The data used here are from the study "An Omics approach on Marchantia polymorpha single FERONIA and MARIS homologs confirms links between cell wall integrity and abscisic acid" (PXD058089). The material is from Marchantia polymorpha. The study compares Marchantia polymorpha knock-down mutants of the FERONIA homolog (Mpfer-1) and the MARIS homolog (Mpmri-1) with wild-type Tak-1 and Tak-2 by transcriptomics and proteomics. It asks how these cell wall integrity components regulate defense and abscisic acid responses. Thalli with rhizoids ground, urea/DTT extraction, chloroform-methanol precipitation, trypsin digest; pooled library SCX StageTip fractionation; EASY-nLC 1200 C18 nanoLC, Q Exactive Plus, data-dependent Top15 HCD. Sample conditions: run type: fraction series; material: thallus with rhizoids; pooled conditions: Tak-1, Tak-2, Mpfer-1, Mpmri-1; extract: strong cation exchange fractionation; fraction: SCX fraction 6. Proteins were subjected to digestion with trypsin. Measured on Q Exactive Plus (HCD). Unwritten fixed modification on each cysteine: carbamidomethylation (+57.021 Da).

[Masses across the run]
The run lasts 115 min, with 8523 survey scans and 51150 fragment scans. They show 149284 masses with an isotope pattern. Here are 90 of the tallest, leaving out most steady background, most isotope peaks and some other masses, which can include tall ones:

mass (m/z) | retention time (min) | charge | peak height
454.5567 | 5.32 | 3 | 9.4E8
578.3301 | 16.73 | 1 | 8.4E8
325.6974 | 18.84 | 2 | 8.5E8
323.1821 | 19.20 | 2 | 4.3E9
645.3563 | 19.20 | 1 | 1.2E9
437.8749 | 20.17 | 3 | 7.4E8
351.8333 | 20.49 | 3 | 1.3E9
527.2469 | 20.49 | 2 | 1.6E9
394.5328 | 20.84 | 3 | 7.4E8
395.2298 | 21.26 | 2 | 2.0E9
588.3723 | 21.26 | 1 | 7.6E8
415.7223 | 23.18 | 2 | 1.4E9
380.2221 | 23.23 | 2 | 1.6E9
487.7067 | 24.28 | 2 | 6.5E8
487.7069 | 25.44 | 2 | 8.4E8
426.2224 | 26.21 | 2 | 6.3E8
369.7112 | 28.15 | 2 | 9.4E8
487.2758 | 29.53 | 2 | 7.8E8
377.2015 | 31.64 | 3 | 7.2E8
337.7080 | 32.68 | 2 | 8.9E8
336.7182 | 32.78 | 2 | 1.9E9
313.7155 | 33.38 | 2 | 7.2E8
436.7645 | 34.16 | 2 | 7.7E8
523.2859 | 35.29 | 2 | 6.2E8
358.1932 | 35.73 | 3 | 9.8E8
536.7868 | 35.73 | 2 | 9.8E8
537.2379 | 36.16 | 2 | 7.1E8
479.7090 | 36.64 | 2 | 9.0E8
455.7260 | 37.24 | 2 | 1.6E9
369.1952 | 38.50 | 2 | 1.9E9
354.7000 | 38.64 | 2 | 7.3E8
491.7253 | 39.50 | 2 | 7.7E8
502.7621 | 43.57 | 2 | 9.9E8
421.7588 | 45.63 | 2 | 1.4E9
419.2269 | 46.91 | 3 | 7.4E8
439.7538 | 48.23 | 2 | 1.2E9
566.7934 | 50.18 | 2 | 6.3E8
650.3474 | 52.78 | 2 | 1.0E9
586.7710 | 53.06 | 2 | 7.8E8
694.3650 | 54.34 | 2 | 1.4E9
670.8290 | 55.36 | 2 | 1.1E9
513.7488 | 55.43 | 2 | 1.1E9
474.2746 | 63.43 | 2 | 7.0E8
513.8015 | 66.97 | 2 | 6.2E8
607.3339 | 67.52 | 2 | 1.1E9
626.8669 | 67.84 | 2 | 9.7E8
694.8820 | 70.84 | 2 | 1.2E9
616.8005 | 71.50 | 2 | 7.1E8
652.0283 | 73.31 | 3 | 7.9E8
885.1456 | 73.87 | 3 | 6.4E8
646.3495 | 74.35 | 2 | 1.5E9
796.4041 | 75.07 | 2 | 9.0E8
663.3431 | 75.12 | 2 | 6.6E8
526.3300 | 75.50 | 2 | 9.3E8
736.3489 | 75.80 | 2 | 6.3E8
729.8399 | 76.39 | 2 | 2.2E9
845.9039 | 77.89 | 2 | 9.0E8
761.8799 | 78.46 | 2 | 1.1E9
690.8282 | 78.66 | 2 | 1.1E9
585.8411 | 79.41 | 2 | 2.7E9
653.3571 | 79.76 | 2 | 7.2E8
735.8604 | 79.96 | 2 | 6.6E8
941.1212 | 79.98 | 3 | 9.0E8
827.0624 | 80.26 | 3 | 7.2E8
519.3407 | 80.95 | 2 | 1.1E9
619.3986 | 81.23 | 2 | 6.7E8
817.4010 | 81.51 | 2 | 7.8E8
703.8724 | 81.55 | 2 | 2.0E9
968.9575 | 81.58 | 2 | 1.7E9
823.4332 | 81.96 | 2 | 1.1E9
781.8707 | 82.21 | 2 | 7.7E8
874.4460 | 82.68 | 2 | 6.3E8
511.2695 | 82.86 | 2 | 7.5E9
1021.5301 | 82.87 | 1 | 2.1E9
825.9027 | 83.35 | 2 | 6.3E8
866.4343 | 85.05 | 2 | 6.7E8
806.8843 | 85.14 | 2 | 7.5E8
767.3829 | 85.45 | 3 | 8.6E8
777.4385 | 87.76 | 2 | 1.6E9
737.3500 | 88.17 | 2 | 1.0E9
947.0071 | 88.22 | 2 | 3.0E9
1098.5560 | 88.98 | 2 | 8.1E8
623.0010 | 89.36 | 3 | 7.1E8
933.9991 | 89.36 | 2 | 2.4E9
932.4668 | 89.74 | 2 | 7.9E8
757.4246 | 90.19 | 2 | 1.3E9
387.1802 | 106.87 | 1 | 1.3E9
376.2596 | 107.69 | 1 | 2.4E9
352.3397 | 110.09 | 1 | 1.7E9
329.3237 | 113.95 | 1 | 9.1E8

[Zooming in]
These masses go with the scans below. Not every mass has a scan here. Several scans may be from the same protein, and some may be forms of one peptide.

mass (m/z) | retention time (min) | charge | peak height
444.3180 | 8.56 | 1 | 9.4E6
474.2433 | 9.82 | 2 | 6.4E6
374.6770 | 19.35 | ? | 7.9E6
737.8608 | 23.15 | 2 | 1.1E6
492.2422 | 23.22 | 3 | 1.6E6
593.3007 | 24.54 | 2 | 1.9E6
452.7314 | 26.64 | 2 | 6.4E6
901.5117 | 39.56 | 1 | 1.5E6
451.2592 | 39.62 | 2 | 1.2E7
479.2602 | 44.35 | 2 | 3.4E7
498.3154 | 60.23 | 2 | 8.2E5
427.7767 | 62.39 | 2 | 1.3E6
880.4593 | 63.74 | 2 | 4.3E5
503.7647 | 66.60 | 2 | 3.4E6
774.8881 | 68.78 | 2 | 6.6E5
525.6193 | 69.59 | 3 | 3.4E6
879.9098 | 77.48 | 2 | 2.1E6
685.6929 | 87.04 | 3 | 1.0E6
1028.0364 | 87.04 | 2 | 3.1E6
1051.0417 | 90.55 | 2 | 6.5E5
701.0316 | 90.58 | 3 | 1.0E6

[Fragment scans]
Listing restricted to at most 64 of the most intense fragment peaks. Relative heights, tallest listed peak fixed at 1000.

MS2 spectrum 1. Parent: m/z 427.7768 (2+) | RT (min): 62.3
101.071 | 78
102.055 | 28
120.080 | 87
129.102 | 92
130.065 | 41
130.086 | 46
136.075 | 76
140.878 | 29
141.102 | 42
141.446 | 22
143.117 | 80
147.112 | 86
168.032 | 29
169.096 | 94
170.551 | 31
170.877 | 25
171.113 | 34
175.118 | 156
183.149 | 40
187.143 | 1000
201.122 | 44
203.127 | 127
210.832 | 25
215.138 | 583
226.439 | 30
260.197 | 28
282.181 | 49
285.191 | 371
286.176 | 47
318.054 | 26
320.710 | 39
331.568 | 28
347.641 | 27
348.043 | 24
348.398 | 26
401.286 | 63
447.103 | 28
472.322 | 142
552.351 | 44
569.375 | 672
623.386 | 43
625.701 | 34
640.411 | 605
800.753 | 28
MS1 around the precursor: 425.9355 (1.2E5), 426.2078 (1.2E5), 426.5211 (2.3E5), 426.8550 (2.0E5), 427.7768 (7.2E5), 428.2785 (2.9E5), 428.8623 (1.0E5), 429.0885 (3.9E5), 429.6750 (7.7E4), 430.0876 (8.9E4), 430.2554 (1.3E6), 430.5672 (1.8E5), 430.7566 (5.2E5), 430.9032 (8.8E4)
Leading candidate: TLAPALLR, confident
Peak annotations:
187.143: a_2
569.375: y_5
640.411: y_6
215.138: b_2
285.191: y_5++
175.118: y_1
472.322: y_4
169.096: internal AP
401.286: y_3
282.181: internal LAP
286.176: b_3
552.351: y_5-NH3
623.386: y_6-NH3
141.102: internal AP-CO
320.710: y_6++

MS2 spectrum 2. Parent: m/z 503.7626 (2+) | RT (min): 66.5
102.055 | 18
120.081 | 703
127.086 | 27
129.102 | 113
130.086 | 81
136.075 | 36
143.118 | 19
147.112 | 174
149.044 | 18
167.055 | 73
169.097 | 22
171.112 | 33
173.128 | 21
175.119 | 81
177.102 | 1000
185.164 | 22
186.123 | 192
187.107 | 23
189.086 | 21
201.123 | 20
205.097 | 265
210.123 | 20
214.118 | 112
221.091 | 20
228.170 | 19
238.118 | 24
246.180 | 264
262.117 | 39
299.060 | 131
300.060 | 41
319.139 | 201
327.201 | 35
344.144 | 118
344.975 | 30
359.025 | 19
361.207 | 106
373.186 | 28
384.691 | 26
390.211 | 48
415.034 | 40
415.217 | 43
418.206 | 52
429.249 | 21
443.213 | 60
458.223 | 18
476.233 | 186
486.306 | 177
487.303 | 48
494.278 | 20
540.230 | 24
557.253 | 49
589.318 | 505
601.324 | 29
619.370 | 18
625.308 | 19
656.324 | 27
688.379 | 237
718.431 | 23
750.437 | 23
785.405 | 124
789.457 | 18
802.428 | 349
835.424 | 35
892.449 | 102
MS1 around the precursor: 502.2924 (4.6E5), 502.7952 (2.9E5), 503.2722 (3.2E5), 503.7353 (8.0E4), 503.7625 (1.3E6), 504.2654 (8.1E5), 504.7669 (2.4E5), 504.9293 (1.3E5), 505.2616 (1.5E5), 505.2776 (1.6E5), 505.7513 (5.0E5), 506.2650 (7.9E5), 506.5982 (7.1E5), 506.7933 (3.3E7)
Leading candidate: GFNVIDDVK, confident
Peak annotations:
177.102: a_2
120.081: immonium F
589.318: y_5
802.428: y_7
205.097: b_2
246.180: y_2
688.379: y_6
319.139: b_3
186.123: internal NV-CO
476.233: y_4
147.112: y_1
785.405: y_7-NH3
344.144: internal IDD
129.102: y_1-H2O
214.118: internal NV
361.207: y_3
130.086: y_1-NH3
443.213: internal VIDD
418.206: b_4
390.211: a_4
262.117: internal FN
327.201: internal NVI
228.170: y_2-H2O
458.223: y_4-H2O

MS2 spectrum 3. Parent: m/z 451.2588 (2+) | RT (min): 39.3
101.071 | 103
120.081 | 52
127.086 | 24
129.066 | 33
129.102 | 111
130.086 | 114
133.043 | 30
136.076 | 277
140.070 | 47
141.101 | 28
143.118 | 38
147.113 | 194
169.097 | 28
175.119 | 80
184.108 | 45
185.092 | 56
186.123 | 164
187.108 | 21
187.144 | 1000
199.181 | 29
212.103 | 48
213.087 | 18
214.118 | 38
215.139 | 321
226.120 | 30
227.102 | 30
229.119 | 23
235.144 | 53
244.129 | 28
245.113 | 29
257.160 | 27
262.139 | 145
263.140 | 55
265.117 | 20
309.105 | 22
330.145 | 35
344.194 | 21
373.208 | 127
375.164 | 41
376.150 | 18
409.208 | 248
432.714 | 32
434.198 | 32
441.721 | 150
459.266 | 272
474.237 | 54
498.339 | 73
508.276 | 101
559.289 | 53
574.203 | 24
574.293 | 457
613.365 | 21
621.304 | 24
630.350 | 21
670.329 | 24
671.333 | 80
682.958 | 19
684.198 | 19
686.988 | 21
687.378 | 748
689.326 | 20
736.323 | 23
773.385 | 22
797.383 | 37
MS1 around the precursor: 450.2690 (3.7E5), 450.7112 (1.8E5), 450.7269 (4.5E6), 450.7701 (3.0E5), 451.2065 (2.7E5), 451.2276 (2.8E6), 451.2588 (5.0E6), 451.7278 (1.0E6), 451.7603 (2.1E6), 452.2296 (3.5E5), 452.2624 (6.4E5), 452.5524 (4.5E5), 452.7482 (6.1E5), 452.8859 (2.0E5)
Leading candidate: TLIDGQVR, probable
Peak annotations:
187.144: a_2
687.378: y_6
574.293: y_5
215.139: b_2
459.266: y_4
101.071: immonium Q
175.119: y_1
257.160: y_2-NH3
229.119: internal ID
344.194: y_6++

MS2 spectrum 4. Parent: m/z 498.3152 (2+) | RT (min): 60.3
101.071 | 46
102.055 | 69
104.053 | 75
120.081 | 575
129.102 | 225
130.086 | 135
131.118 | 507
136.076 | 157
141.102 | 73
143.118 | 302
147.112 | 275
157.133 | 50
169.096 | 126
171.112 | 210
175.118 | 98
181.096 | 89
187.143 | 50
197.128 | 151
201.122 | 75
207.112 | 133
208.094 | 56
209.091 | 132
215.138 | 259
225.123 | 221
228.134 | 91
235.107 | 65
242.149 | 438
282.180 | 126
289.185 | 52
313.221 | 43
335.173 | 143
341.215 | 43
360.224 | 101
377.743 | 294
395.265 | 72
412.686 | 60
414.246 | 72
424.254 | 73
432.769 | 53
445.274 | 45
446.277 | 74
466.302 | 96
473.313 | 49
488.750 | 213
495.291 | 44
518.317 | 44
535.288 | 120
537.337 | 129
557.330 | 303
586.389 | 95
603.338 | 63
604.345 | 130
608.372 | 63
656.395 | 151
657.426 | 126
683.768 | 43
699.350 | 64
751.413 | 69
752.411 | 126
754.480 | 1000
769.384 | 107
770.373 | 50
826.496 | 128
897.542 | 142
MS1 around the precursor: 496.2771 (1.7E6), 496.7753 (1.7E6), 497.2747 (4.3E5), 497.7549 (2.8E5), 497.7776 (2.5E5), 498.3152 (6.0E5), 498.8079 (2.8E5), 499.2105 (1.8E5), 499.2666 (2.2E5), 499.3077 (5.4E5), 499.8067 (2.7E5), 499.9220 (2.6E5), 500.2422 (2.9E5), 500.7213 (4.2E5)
Leading candidate: LQPALLAAAK, confident
Peak annotations:
754.480: y_8
242.149: b_2
377.743: y_8++
147.112: y_1
129.102: y_1-H2O
225.123: b_2-NH3
130.086: y_1-NH3
537.337: internal PALLAA
282.180: internal PAL
657.426: y_7
360.224: y_4
466.302: internal PALLA
586.389: y_6
201.122: y_2-NH3
395.265: internal PALL
289.185: y_3
101.071: immonium Q

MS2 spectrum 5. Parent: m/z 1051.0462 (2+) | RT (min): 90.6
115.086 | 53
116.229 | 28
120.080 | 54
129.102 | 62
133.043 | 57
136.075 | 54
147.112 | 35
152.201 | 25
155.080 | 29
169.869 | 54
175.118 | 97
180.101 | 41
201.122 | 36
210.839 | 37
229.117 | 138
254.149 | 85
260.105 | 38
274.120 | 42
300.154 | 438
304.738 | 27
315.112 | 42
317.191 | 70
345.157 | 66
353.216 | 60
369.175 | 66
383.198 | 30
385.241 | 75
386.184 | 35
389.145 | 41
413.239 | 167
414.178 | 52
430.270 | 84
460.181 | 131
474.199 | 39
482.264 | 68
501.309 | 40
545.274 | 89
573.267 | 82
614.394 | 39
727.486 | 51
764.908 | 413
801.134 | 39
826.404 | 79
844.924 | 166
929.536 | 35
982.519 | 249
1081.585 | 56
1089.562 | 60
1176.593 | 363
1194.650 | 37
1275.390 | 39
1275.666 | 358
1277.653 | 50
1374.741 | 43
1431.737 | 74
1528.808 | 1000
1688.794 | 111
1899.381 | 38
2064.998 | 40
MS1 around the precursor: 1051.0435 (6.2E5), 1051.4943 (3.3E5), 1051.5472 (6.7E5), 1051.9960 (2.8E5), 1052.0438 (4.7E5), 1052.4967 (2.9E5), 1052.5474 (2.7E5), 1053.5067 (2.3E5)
Leading candidate: VEALCPGVVSCSDILALAAR, confident
Peak annotations:
1528.808: y_15
300.154: b_3
764.908: y_15++
1176.593: y_11
1275.666: y_12
413.239: b_4
844.924: y_16++
229.117: b_2
175.118: y_1
545.274: a_5
254.149: internal PGV
430.270: y_4
573.267: b_5
826.404: b_8
385.241: a_4
1431.737: y_14
317.191: y_3
345.157: internal ALC
1089.562: y_10
353.216: internal PGVV
133.043: immonium C(cam)
414.178: internal CPGV
727.486: y_7
1374.741: y_13
274.120: internal LC
315.112: internal CPG
501.309: y_5
474.199: internal EALC
614.394: y_6
201.122: a_2
929.536: y_9
155.080: internal PG

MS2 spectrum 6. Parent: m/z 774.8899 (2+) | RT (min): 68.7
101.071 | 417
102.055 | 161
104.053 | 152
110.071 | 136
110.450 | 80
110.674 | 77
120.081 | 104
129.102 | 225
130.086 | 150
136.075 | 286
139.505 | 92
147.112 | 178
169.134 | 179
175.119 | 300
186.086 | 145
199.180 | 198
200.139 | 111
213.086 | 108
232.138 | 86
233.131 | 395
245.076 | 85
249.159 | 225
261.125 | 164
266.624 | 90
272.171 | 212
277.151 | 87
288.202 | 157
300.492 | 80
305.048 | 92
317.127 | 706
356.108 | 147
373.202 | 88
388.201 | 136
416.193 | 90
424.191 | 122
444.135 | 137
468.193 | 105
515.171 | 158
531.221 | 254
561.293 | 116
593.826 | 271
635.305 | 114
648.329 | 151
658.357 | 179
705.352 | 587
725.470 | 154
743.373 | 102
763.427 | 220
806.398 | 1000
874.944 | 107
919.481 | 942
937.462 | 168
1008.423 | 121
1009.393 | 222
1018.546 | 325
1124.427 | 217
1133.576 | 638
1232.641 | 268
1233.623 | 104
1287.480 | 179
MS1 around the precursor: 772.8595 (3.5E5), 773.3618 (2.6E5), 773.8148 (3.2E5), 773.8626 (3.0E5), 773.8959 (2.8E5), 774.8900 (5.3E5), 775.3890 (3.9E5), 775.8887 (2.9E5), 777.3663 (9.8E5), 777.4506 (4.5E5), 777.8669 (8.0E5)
Leading candidate: MGQVDVLTGSSGEIR, confident
Peak annotations:
806.398: y_8
919.481: y_9
317.127: b_3
1133.576: y_11
705.352: y_7
101.071: immonium Q
1018.546: y_10
175.119: y_1
1232.641: y_12
531.221: b_5
102.055: immonium E
288.202: y_2
104.053: immonium M
648.329: y_6
186.086: internal GQ
388.201: a_4
561.293: y_5
743.373: b_7
416.193: b_4

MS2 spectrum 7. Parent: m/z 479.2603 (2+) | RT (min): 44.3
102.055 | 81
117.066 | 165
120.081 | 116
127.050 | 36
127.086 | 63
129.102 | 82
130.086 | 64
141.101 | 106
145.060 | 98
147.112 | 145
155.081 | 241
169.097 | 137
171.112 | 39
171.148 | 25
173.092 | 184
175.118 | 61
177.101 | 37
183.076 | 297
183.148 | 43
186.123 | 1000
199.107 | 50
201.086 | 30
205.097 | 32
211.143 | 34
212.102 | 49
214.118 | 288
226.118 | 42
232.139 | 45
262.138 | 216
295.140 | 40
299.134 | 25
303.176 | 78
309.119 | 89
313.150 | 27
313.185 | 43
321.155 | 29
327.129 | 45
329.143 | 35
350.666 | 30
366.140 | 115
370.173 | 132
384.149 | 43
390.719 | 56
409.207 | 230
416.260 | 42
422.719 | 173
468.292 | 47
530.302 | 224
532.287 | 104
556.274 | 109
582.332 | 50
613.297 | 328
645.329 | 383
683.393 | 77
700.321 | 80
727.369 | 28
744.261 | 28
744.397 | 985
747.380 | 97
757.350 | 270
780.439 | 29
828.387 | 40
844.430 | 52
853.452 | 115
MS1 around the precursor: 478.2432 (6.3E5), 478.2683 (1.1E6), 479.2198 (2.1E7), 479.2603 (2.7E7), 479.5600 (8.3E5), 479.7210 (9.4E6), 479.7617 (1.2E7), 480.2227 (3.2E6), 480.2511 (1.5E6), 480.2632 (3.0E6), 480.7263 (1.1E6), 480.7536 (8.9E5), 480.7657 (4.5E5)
Leading candidate: NVVDNLAGR, confident
Peak annotations:
186.123: a_2
744.397: y_7
645.329: y_6
214.118: b_2
530.302: y_5
303.176: y_3
175.118: y_1
232.139: y_2
313.185: b_3
416.260: y_4
329.143: internal VDN
727.369: y_7-NH3
Probable second peptide in the scan: EAGSGFFDK (2+), giving y_1 147.112, b_2 201.086, y_2 262.138, y_3 409.207, y_4 556.274, y_5 613.297, y_7 757.350, y_8 828.387

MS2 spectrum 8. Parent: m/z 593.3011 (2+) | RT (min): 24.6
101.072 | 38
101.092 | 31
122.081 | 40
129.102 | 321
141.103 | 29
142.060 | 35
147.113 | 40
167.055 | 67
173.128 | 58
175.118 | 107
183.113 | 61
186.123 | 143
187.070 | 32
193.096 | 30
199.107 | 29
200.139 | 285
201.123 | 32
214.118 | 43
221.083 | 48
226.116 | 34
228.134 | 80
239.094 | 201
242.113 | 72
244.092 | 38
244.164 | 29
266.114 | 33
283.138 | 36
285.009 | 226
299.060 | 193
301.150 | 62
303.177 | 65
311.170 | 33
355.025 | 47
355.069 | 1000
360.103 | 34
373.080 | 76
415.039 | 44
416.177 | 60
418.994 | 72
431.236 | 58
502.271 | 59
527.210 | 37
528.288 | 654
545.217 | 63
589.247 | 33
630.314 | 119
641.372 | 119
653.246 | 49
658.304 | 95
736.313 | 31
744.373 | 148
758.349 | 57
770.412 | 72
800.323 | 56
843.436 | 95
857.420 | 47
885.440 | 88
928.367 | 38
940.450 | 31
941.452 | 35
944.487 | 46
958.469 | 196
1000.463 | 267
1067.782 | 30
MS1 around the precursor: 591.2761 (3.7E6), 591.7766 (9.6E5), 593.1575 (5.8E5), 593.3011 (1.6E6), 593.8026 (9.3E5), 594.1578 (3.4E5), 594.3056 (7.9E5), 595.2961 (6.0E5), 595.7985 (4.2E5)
Leading candidate: GKDDEIPGAAGR, probable
Peak annotations:
528.288: y_6
1000.463: y_10
186.123: b_2
641.372: y_7
175.118: y_1
658.304: b_6
885.440: y_9
770.412: y_8
303.177: y_3
545.217: b_5
301.150: b_3
416.177: b_4
431.236: y_5
527.210: b_5-H2O
283.138: b_3-H2O
360.103: internal DDE
226.116: internal PGA

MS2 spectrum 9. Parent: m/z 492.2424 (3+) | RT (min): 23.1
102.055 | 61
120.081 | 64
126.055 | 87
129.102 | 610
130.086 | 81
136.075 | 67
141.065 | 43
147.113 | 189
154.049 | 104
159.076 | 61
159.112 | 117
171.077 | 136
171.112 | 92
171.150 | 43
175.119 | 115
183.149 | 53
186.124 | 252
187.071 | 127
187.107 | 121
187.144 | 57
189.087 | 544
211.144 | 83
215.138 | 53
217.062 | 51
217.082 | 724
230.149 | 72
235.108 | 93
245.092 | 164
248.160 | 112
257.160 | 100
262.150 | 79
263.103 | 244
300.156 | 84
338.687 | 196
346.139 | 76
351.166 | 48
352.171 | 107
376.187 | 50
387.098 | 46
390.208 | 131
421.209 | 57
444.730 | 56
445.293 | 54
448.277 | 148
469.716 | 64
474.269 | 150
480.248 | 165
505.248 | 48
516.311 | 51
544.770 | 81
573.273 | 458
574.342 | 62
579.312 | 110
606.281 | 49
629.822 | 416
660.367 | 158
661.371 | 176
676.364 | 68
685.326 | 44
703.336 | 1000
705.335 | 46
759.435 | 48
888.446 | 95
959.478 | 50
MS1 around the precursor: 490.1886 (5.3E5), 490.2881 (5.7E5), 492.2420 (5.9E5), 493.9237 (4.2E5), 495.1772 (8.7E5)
Leading candidate: SELGEAGKPTDSAGR, confident
Peak annotations:
703.336: y_7
217.082: b_2
189.087: a_2
573.273: y_12++
629.822: y_13++
186.124: internal GK
480.248: y_10++
390.208: y_4
187.071: internal GE
175.119: y_1
352.171: y_7++
257.160: internal AGK
888.446: y_9
171.112: internal LG
300.156: internal ELG
544.770: y_11++
102.055: immonium E
159.076: internal SA
444.730: y_9++
959.478: y_10
606.281: y_6
685.326: y_7-H2O
141.065: internal SA-H2O

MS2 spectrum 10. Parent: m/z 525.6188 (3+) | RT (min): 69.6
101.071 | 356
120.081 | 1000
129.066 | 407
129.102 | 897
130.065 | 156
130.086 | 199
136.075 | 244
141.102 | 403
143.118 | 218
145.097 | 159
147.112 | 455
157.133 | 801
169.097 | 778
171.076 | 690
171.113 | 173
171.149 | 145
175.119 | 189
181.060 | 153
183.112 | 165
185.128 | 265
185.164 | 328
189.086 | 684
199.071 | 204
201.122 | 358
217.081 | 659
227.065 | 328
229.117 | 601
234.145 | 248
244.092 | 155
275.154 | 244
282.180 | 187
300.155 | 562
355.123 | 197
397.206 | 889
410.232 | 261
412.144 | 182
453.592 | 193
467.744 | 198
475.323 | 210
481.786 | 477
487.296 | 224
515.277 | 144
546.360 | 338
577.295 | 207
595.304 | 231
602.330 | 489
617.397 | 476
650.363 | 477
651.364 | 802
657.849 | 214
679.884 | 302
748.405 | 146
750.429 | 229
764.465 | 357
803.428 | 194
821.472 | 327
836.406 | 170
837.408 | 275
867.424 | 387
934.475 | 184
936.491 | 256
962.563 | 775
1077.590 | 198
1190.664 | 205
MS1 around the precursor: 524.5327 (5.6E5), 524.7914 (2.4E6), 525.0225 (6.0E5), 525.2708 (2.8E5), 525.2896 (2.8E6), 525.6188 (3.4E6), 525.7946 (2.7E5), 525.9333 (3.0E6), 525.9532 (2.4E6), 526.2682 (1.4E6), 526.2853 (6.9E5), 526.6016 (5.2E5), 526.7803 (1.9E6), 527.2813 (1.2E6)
Leading candidate: TDPALDPTFAASLKK, confident
Peak annotations:
120.081: immonium F
129.102: y_1-H2O
397.206: internal DPAL
962.563: y_9
189.086: a_2
217.081: b_2
300.155: internal ALD
481.786: y_9++
617.397: y_6
147.112: y_1
764.465: y_7
546.360: y_5
679.884: y_13++
595.304: internal PALDPT
475.323: y_4
1190.664: y_11
199.071: b_2-H2O
130.086: y_1-NH3
1077.590: y_10
453.592: y_13+++
282.180: internal PAL

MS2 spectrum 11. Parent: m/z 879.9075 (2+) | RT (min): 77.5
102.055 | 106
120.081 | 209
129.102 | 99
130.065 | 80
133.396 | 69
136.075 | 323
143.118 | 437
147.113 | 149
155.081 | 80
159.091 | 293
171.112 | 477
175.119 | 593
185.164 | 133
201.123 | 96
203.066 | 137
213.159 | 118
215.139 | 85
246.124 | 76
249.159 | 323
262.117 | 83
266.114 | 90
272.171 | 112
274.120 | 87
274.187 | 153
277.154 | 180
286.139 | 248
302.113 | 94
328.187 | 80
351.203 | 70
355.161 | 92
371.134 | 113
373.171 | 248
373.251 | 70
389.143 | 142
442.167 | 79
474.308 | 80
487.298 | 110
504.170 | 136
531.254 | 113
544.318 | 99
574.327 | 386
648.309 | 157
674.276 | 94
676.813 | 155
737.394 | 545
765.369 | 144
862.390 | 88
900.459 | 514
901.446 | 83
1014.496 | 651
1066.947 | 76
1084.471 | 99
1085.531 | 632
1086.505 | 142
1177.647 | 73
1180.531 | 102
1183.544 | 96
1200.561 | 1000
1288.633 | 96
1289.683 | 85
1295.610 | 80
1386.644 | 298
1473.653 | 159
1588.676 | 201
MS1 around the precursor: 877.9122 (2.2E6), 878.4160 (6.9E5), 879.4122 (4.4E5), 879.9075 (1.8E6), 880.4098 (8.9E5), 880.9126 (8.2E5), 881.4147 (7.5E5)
Leading candidate: AVDSWDANYYSNVVR, confident
Peak annotations:
1200.561: y_10
1014.496: y_8
1085.531: y_9
175.119: y_1
737.394: y_6
900.459: y_7
171.112: b_2
143.118: a_2
574.327: y_5
136.075: immonium Y
1386.644: y_11
159.091: immonium W
373.171: b_4
286.139: b_3
1588.676: y_13
1473.653: y_12
274.187: y_2
389.143: internal DSW
203.066: internal DS
504.170: internal DSWD
371.134: internal DSW-H2O
487.298: y_4
1183.544: y_10-NH3
674.276: b_6
302.113: internal WD
355.161: b_4-H2O
274.120: internal SW
246.124: internal SW-CO
373.251: y_3

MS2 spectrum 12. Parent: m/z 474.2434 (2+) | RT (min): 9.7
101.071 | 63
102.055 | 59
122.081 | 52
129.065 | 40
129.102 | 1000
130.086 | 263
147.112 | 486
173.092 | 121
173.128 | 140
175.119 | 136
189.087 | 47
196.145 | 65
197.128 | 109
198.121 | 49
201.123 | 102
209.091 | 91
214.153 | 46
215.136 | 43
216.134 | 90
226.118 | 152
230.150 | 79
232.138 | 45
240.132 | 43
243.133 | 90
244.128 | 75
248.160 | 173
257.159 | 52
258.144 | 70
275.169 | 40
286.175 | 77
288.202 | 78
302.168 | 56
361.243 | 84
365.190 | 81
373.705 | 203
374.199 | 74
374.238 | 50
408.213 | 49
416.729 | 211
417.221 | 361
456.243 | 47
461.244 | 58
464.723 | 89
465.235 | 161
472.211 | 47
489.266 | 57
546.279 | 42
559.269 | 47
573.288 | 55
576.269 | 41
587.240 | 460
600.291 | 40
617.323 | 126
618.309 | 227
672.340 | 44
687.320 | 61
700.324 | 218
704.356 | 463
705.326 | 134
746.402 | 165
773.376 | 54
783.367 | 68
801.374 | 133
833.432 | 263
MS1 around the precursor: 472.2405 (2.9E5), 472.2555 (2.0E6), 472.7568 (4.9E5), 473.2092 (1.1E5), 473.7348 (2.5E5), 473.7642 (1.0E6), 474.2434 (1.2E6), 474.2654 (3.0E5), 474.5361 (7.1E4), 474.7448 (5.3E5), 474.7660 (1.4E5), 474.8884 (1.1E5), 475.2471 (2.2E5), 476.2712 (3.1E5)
Leading candidate: DREADITK, likely
Peak annotations:
129.102: y_1-H2O
147.112: y_1
587.240: b_5
130.086: y_1-NH3
700.324: b_6
416.729: y_7++
248.160: y_2
465.235: prec-H2O++
801.374: b_7
361.243: y_3
230.150: y_2-H2O
783.367: b_7-H2O
102.055: immonium E
773.376: a_7
408.213: y_7-NH3++
472.211: b_4

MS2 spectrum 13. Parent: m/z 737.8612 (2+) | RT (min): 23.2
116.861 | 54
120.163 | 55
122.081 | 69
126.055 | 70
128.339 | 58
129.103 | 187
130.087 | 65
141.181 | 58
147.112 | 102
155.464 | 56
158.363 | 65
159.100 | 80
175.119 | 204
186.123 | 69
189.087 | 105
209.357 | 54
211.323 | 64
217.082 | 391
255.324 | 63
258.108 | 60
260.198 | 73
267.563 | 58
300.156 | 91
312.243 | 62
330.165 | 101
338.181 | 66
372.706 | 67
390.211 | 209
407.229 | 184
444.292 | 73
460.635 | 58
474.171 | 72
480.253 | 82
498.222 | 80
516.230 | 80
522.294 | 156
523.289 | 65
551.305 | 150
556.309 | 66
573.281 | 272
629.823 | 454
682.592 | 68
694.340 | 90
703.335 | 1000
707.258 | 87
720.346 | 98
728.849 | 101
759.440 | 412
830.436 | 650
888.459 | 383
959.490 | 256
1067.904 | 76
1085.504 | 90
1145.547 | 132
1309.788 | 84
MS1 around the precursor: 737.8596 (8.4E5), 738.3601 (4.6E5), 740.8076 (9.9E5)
The same neutral mass as scan 9, at another charge and at about the same time. The peaks in common include that scan's y_1, y_4, y_7, y_9, y_10, y_10++, y_12++ and y_13++.
Leading candidate: SELGEAGKPTDSAGR, confident
Peak annotations:
703.335: y_7
629.823: y_13++
217.082: b_2
888.459: y_9
573.281: y_12++
959.490: y_10
390.211: y_4
175.119: y_1
1145.547: y_12
189.087: a_2
728.849: prec-H2O++
330.165: b_3
300.156: internal ELG
694.340: y_14++
1085.504: b_11
480.253: y_10++
498.222: b_5-H2O
516.230: b_5
186.123: internal GK
258.108: internal GEA

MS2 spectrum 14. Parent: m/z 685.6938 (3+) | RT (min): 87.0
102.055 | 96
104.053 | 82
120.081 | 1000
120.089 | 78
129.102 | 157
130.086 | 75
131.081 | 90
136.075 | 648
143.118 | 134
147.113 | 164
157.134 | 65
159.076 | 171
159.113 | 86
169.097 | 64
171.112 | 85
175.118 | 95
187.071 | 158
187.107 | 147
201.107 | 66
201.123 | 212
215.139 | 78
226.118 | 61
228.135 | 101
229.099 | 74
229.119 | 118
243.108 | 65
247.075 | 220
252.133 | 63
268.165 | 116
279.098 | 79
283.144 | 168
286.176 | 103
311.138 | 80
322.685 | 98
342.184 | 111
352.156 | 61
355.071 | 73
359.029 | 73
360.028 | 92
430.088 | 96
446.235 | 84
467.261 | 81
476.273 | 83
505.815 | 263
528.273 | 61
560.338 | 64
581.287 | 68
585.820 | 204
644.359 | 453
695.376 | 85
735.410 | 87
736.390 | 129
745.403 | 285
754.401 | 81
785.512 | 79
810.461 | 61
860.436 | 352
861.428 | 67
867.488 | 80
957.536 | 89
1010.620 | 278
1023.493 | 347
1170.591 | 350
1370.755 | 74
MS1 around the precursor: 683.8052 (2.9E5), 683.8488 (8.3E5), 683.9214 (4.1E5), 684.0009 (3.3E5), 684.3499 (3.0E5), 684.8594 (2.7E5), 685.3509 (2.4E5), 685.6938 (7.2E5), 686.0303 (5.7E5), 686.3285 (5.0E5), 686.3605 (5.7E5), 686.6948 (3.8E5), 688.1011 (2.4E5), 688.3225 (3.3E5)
Leading candidate: VSVVQASTIFYDTPATLDK, confident
Peak annotations:
120.081: immonium F
136.075: immonium Y
644.359: y_6
860.436: y_8
1170.591: y_10
1023.493: y_9
745.403: y_7
201.123: internal LD-CO
159.076: internal AS
283.144: internal FY-CO
147.113: y_1
129.102: y_1-H2O
187.107: b_2
229.119: internal LD
268.165: b_3-H2O
286.176: b_3
228.135: internal VQ
322.685: y_6++
131.081: internal AS-CO
159.113: a_2
476.273: y_4
754.401: b_8-H2O
867.488: b_9-H2O
311.138: internal FY
279.098: internal YD
215.139: internal TI
130.086: y_1-NH3
169.097: b_2-H2O

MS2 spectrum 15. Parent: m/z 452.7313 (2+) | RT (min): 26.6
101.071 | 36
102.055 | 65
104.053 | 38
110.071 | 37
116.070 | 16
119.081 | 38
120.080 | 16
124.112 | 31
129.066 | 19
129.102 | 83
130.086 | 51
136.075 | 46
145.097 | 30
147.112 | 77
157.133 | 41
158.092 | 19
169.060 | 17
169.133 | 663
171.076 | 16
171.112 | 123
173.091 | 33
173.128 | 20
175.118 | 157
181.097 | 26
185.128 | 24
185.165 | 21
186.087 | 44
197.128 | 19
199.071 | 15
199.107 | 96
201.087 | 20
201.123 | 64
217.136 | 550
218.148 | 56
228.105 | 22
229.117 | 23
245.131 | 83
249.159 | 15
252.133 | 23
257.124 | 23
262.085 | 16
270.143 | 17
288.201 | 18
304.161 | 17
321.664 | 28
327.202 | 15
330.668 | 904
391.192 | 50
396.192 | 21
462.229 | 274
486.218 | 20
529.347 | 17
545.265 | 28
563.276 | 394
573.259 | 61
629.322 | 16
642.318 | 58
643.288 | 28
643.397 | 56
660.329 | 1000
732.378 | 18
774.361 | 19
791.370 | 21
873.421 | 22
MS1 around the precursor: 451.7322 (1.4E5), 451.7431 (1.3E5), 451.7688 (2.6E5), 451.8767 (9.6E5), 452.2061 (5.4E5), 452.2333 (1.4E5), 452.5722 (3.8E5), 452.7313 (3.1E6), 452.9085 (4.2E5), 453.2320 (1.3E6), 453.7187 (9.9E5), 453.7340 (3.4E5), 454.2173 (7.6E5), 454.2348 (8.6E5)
Leading candidate: LMPTASER, confident
Peak annotations:
660.329: y_6
330.668: y_6++
217.136: a_2
563.276: y_5
462.229: y_4
175.118: y_1
171.112: internal PT-CO
199.107: internal PT
245.131: b_2
102.055: immonium E
642.318: y_6-H2O
391.192: y_3
104.053: immonium M
173.091: internal TA
145.097: internal TA-CO
545.265: y_5-H2O
321.664: y_6-H2O++
181.097: internal PT-H2O
252.133: internal PTA-H2O
791.370: y_7
396.192: y_7++
486.218: internal PTASE
158.092: y_1-NH3
304.161: y_2
270.143: internal PTA

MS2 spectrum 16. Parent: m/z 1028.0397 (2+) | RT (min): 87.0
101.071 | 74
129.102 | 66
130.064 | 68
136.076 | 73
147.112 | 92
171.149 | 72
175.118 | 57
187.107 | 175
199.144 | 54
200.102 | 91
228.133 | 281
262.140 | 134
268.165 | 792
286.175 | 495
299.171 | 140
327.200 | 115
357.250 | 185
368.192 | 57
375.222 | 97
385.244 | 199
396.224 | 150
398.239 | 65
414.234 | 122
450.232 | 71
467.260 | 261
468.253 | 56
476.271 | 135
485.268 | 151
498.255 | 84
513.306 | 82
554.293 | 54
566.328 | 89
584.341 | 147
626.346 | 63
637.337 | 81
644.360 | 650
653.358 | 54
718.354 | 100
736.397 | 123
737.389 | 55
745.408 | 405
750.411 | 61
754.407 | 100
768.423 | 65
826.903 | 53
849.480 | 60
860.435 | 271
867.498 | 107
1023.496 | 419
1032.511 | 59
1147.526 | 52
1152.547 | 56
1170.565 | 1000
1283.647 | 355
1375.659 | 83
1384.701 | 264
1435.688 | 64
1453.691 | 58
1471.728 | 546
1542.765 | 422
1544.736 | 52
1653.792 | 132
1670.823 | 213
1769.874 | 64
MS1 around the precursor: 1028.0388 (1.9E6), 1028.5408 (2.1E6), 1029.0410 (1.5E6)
The same neutral mass as scan 14, in a different charge state and at about the same time. The peaks in common include scan 14's b_3, y_1, y_4, y_6, y_7, y_8, y_9 and y_10.
Leading candidate: VSVVQASTIFYDTPATLDK, confident
Peak annotations:
1170.565: y_10
268.165: b_3-H2O
644.360: y_6
1471.728: y_13
286.175: b_3
1542.765: y_14
1023.496: y_9
745.408: y_7
1283.647: y_11
228.133: internal VQ
860.435: y_8
1384.701: y_12
1670.823: y_15
385.244: b_4
357.250: a_4
187.107: b_2
584.341: b_6
299.171: internal VQA
476.271: y_4
262.140: y_2
1653.792: y_15-NH3
414.234: internal SVVQ
327.200: internal VVQ
867.498: b_9-H2O
754.407: b_8-H2O
375.222: y_3
147.112: y_1
200.102: internal QA
566.328: b_6-H2O
498.255: internal PATLD
513.306: b_5
101.071: immonium Q
136.076: immonium Y
171.149: internal VV-CO
129.102: y_1-H2O
398.239: internal VVQA
626.346: y_6-H2O
1152.547: y_10-H2O
199.144: internal VV
653.358: b_7-H2O
826.903: y_15-H2O++

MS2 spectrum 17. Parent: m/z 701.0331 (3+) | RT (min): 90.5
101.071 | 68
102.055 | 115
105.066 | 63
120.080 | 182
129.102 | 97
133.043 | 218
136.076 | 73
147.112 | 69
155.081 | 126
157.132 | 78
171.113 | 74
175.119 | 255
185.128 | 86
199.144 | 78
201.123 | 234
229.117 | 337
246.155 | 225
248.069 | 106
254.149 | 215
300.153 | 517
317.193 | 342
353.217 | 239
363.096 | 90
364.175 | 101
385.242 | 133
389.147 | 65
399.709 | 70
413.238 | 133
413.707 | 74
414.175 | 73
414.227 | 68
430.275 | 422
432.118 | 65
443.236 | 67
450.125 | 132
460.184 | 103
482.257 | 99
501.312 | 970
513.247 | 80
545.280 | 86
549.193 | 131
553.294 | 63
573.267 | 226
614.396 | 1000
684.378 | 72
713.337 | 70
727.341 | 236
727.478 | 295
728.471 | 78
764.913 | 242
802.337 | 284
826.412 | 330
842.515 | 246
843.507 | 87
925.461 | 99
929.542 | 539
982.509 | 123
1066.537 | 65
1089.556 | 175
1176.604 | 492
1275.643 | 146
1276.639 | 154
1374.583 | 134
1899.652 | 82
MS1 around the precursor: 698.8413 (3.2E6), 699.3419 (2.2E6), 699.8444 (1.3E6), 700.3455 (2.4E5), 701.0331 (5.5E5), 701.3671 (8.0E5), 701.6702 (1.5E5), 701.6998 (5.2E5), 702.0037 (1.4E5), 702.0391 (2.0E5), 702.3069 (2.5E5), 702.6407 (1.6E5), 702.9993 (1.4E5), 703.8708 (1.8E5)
The same neutral mass as scan 5, at another charge and at about the same time. The peaks in common include that scan's y_4, y_5, y_6, y_7, y_9, y_10, y_11 and y_15++.
Leading candidate: VEALCPGVVSCSDILALAAR, confident
Peak annotations:
614.396: y_6
501.312: y_5
929.542: y_9
300.153: b_3
1176.604: y_11
430.275: y_4
317.193: y_3
229.117: b_2
826.412: b_8
727.478: y_7
175.119: y_1
842.515: y_8
764.913: y_15++
353.217: internal PGVV
727.341: b_7
201.123: a_2
573.267: b_5
246.155: y_2
133.043: immonium C(cam)
254.149: internal PGV
1089.556: y_10
1374.583: b_13
385.242: a_4
413.238: b_4
450.125: internal SCSD
155.081: internal PG
102.055: immonium E
248.069: internal SC
363.096: internal CSD
545.280: y_10++
185.128: internal AL
157.132: internal AL-CO
199.144: internal VV

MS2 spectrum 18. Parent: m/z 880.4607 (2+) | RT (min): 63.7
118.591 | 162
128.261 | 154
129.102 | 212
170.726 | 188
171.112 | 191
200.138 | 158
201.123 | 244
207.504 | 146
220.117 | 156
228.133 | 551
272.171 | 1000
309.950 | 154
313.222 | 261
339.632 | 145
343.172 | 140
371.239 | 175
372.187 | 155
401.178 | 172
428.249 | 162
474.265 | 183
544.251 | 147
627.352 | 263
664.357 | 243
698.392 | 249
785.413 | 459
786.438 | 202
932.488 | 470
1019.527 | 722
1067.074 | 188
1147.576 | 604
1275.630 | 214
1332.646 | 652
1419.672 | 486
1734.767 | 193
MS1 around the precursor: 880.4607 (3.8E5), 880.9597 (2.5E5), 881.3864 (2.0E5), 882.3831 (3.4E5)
Leading candidate: AVGLSGQQSFSAQQVPR, confident
Peak annotations:
272.171: y_2
1019.527: y_9
1332.646: y_12
1147.576: y_10
228.133: b_3
1419.672: y_13
932.488: y_8
785.413: y_7
627.352: y_5
698.392: y_6
201.123: internal LS
1275.630: y_11
171.112: b_2
371.239: y_3
401.178: internal SGQQ
428.249: b_5
200.138: a_3

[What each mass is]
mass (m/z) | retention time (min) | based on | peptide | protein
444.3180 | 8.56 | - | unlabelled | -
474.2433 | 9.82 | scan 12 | DREADITK (uncertain) | -
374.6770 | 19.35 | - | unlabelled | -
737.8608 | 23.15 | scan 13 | SELGEAGKPTDSAGR | Homeobox domain-containing protein (A0A176VF77)
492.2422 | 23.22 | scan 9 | SELGEAGKPTDSAGR | Homeobox domain-containing protein (A0A176VF77)
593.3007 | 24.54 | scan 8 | GKDDEIPGAAGR | Homeobox domain-containing protein (A0A176VF77)
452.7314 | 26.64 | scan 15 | LMPTASER | cyanoalanine nitrilase (A0A176VW71)
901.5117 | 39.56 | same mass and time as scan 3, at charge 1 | TLIDGQVR | Peroxidase (A0A176VP94)
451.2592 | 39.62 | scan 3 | TLIDGQVR | Peroxidase (A0A176VP94)
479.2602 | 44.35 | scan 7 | NVVDNLAGR | Peroxidase (A0A176VP94)
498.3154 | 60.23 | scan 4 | LQPALLAAAK | Homeobox domain-containing protein (A0A176VF77)
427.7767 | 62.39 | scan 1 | TLAPALLR | Peroxidase (A0A176WD68)
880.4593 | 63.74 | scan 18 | AVGLSGQQSFSAQQVPR | Homeobox domain-containing protein (A0A176VF77)
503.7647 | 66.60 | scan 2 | GFNVIDDVK | Peroxidase (A0A176WD68)
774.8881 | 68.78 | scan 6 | MGQVDVLTGSSGEIR | a variant or close relative of Peroxidase (A0A176WD68)
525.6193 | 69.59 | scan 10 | TDPALDPTFAASLKK | Peroxidase (A0A176WD68)
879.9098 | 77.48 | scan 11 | AVDSWDANYYSNVVR | a variant or close relative of Peroxidase (A0A176WD68)
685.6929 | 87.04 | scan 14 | VSVVQASTIFYDTPATLDK | cyanoalanine nitrilase (A0A176VW71)
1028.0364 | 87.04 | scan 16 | VSVVQASTIFYDTPATLDK | cyanoalanine nitrilase (A0A176VW71)
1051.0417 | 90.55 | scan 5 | VEALCPGVVSCSDILALAAR | Peroxidase (A0A176WD68)
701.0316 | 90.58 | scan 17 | VEALCPGVVSCSDILALAAR | Peroxidase (A0A176WD68)

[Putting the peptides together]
- Scans 1, 2, 5, 6, 10, 11 and 17: 6 peptides of Peroxidase (AXG93_4877s1250, A0A176WD68) or of its close relatives.
- Scans 3 and 7: 2 peptides of Peroxidase (AXG93_2550s1330, A0A176VP94). These scans cover residues 285-293 and 319-326 of its 333 residues.
- Scans 4, 8, 9, 13 and 18: 4 peptides of Homeobox domain-containing protein (AXG93_1923s1410, A0A176VF77). These scans cover residues 260-271, 464-480, 1253-1262 and 1478-1492 of its 2073 residues.
- Scans 14, 15 and 16: 2 peptides of cyanoalanine nitrilase (AXG93_2415s1210, A0A176VW71). These scans cover residues 30-48 and 156-163 of its 342 residues.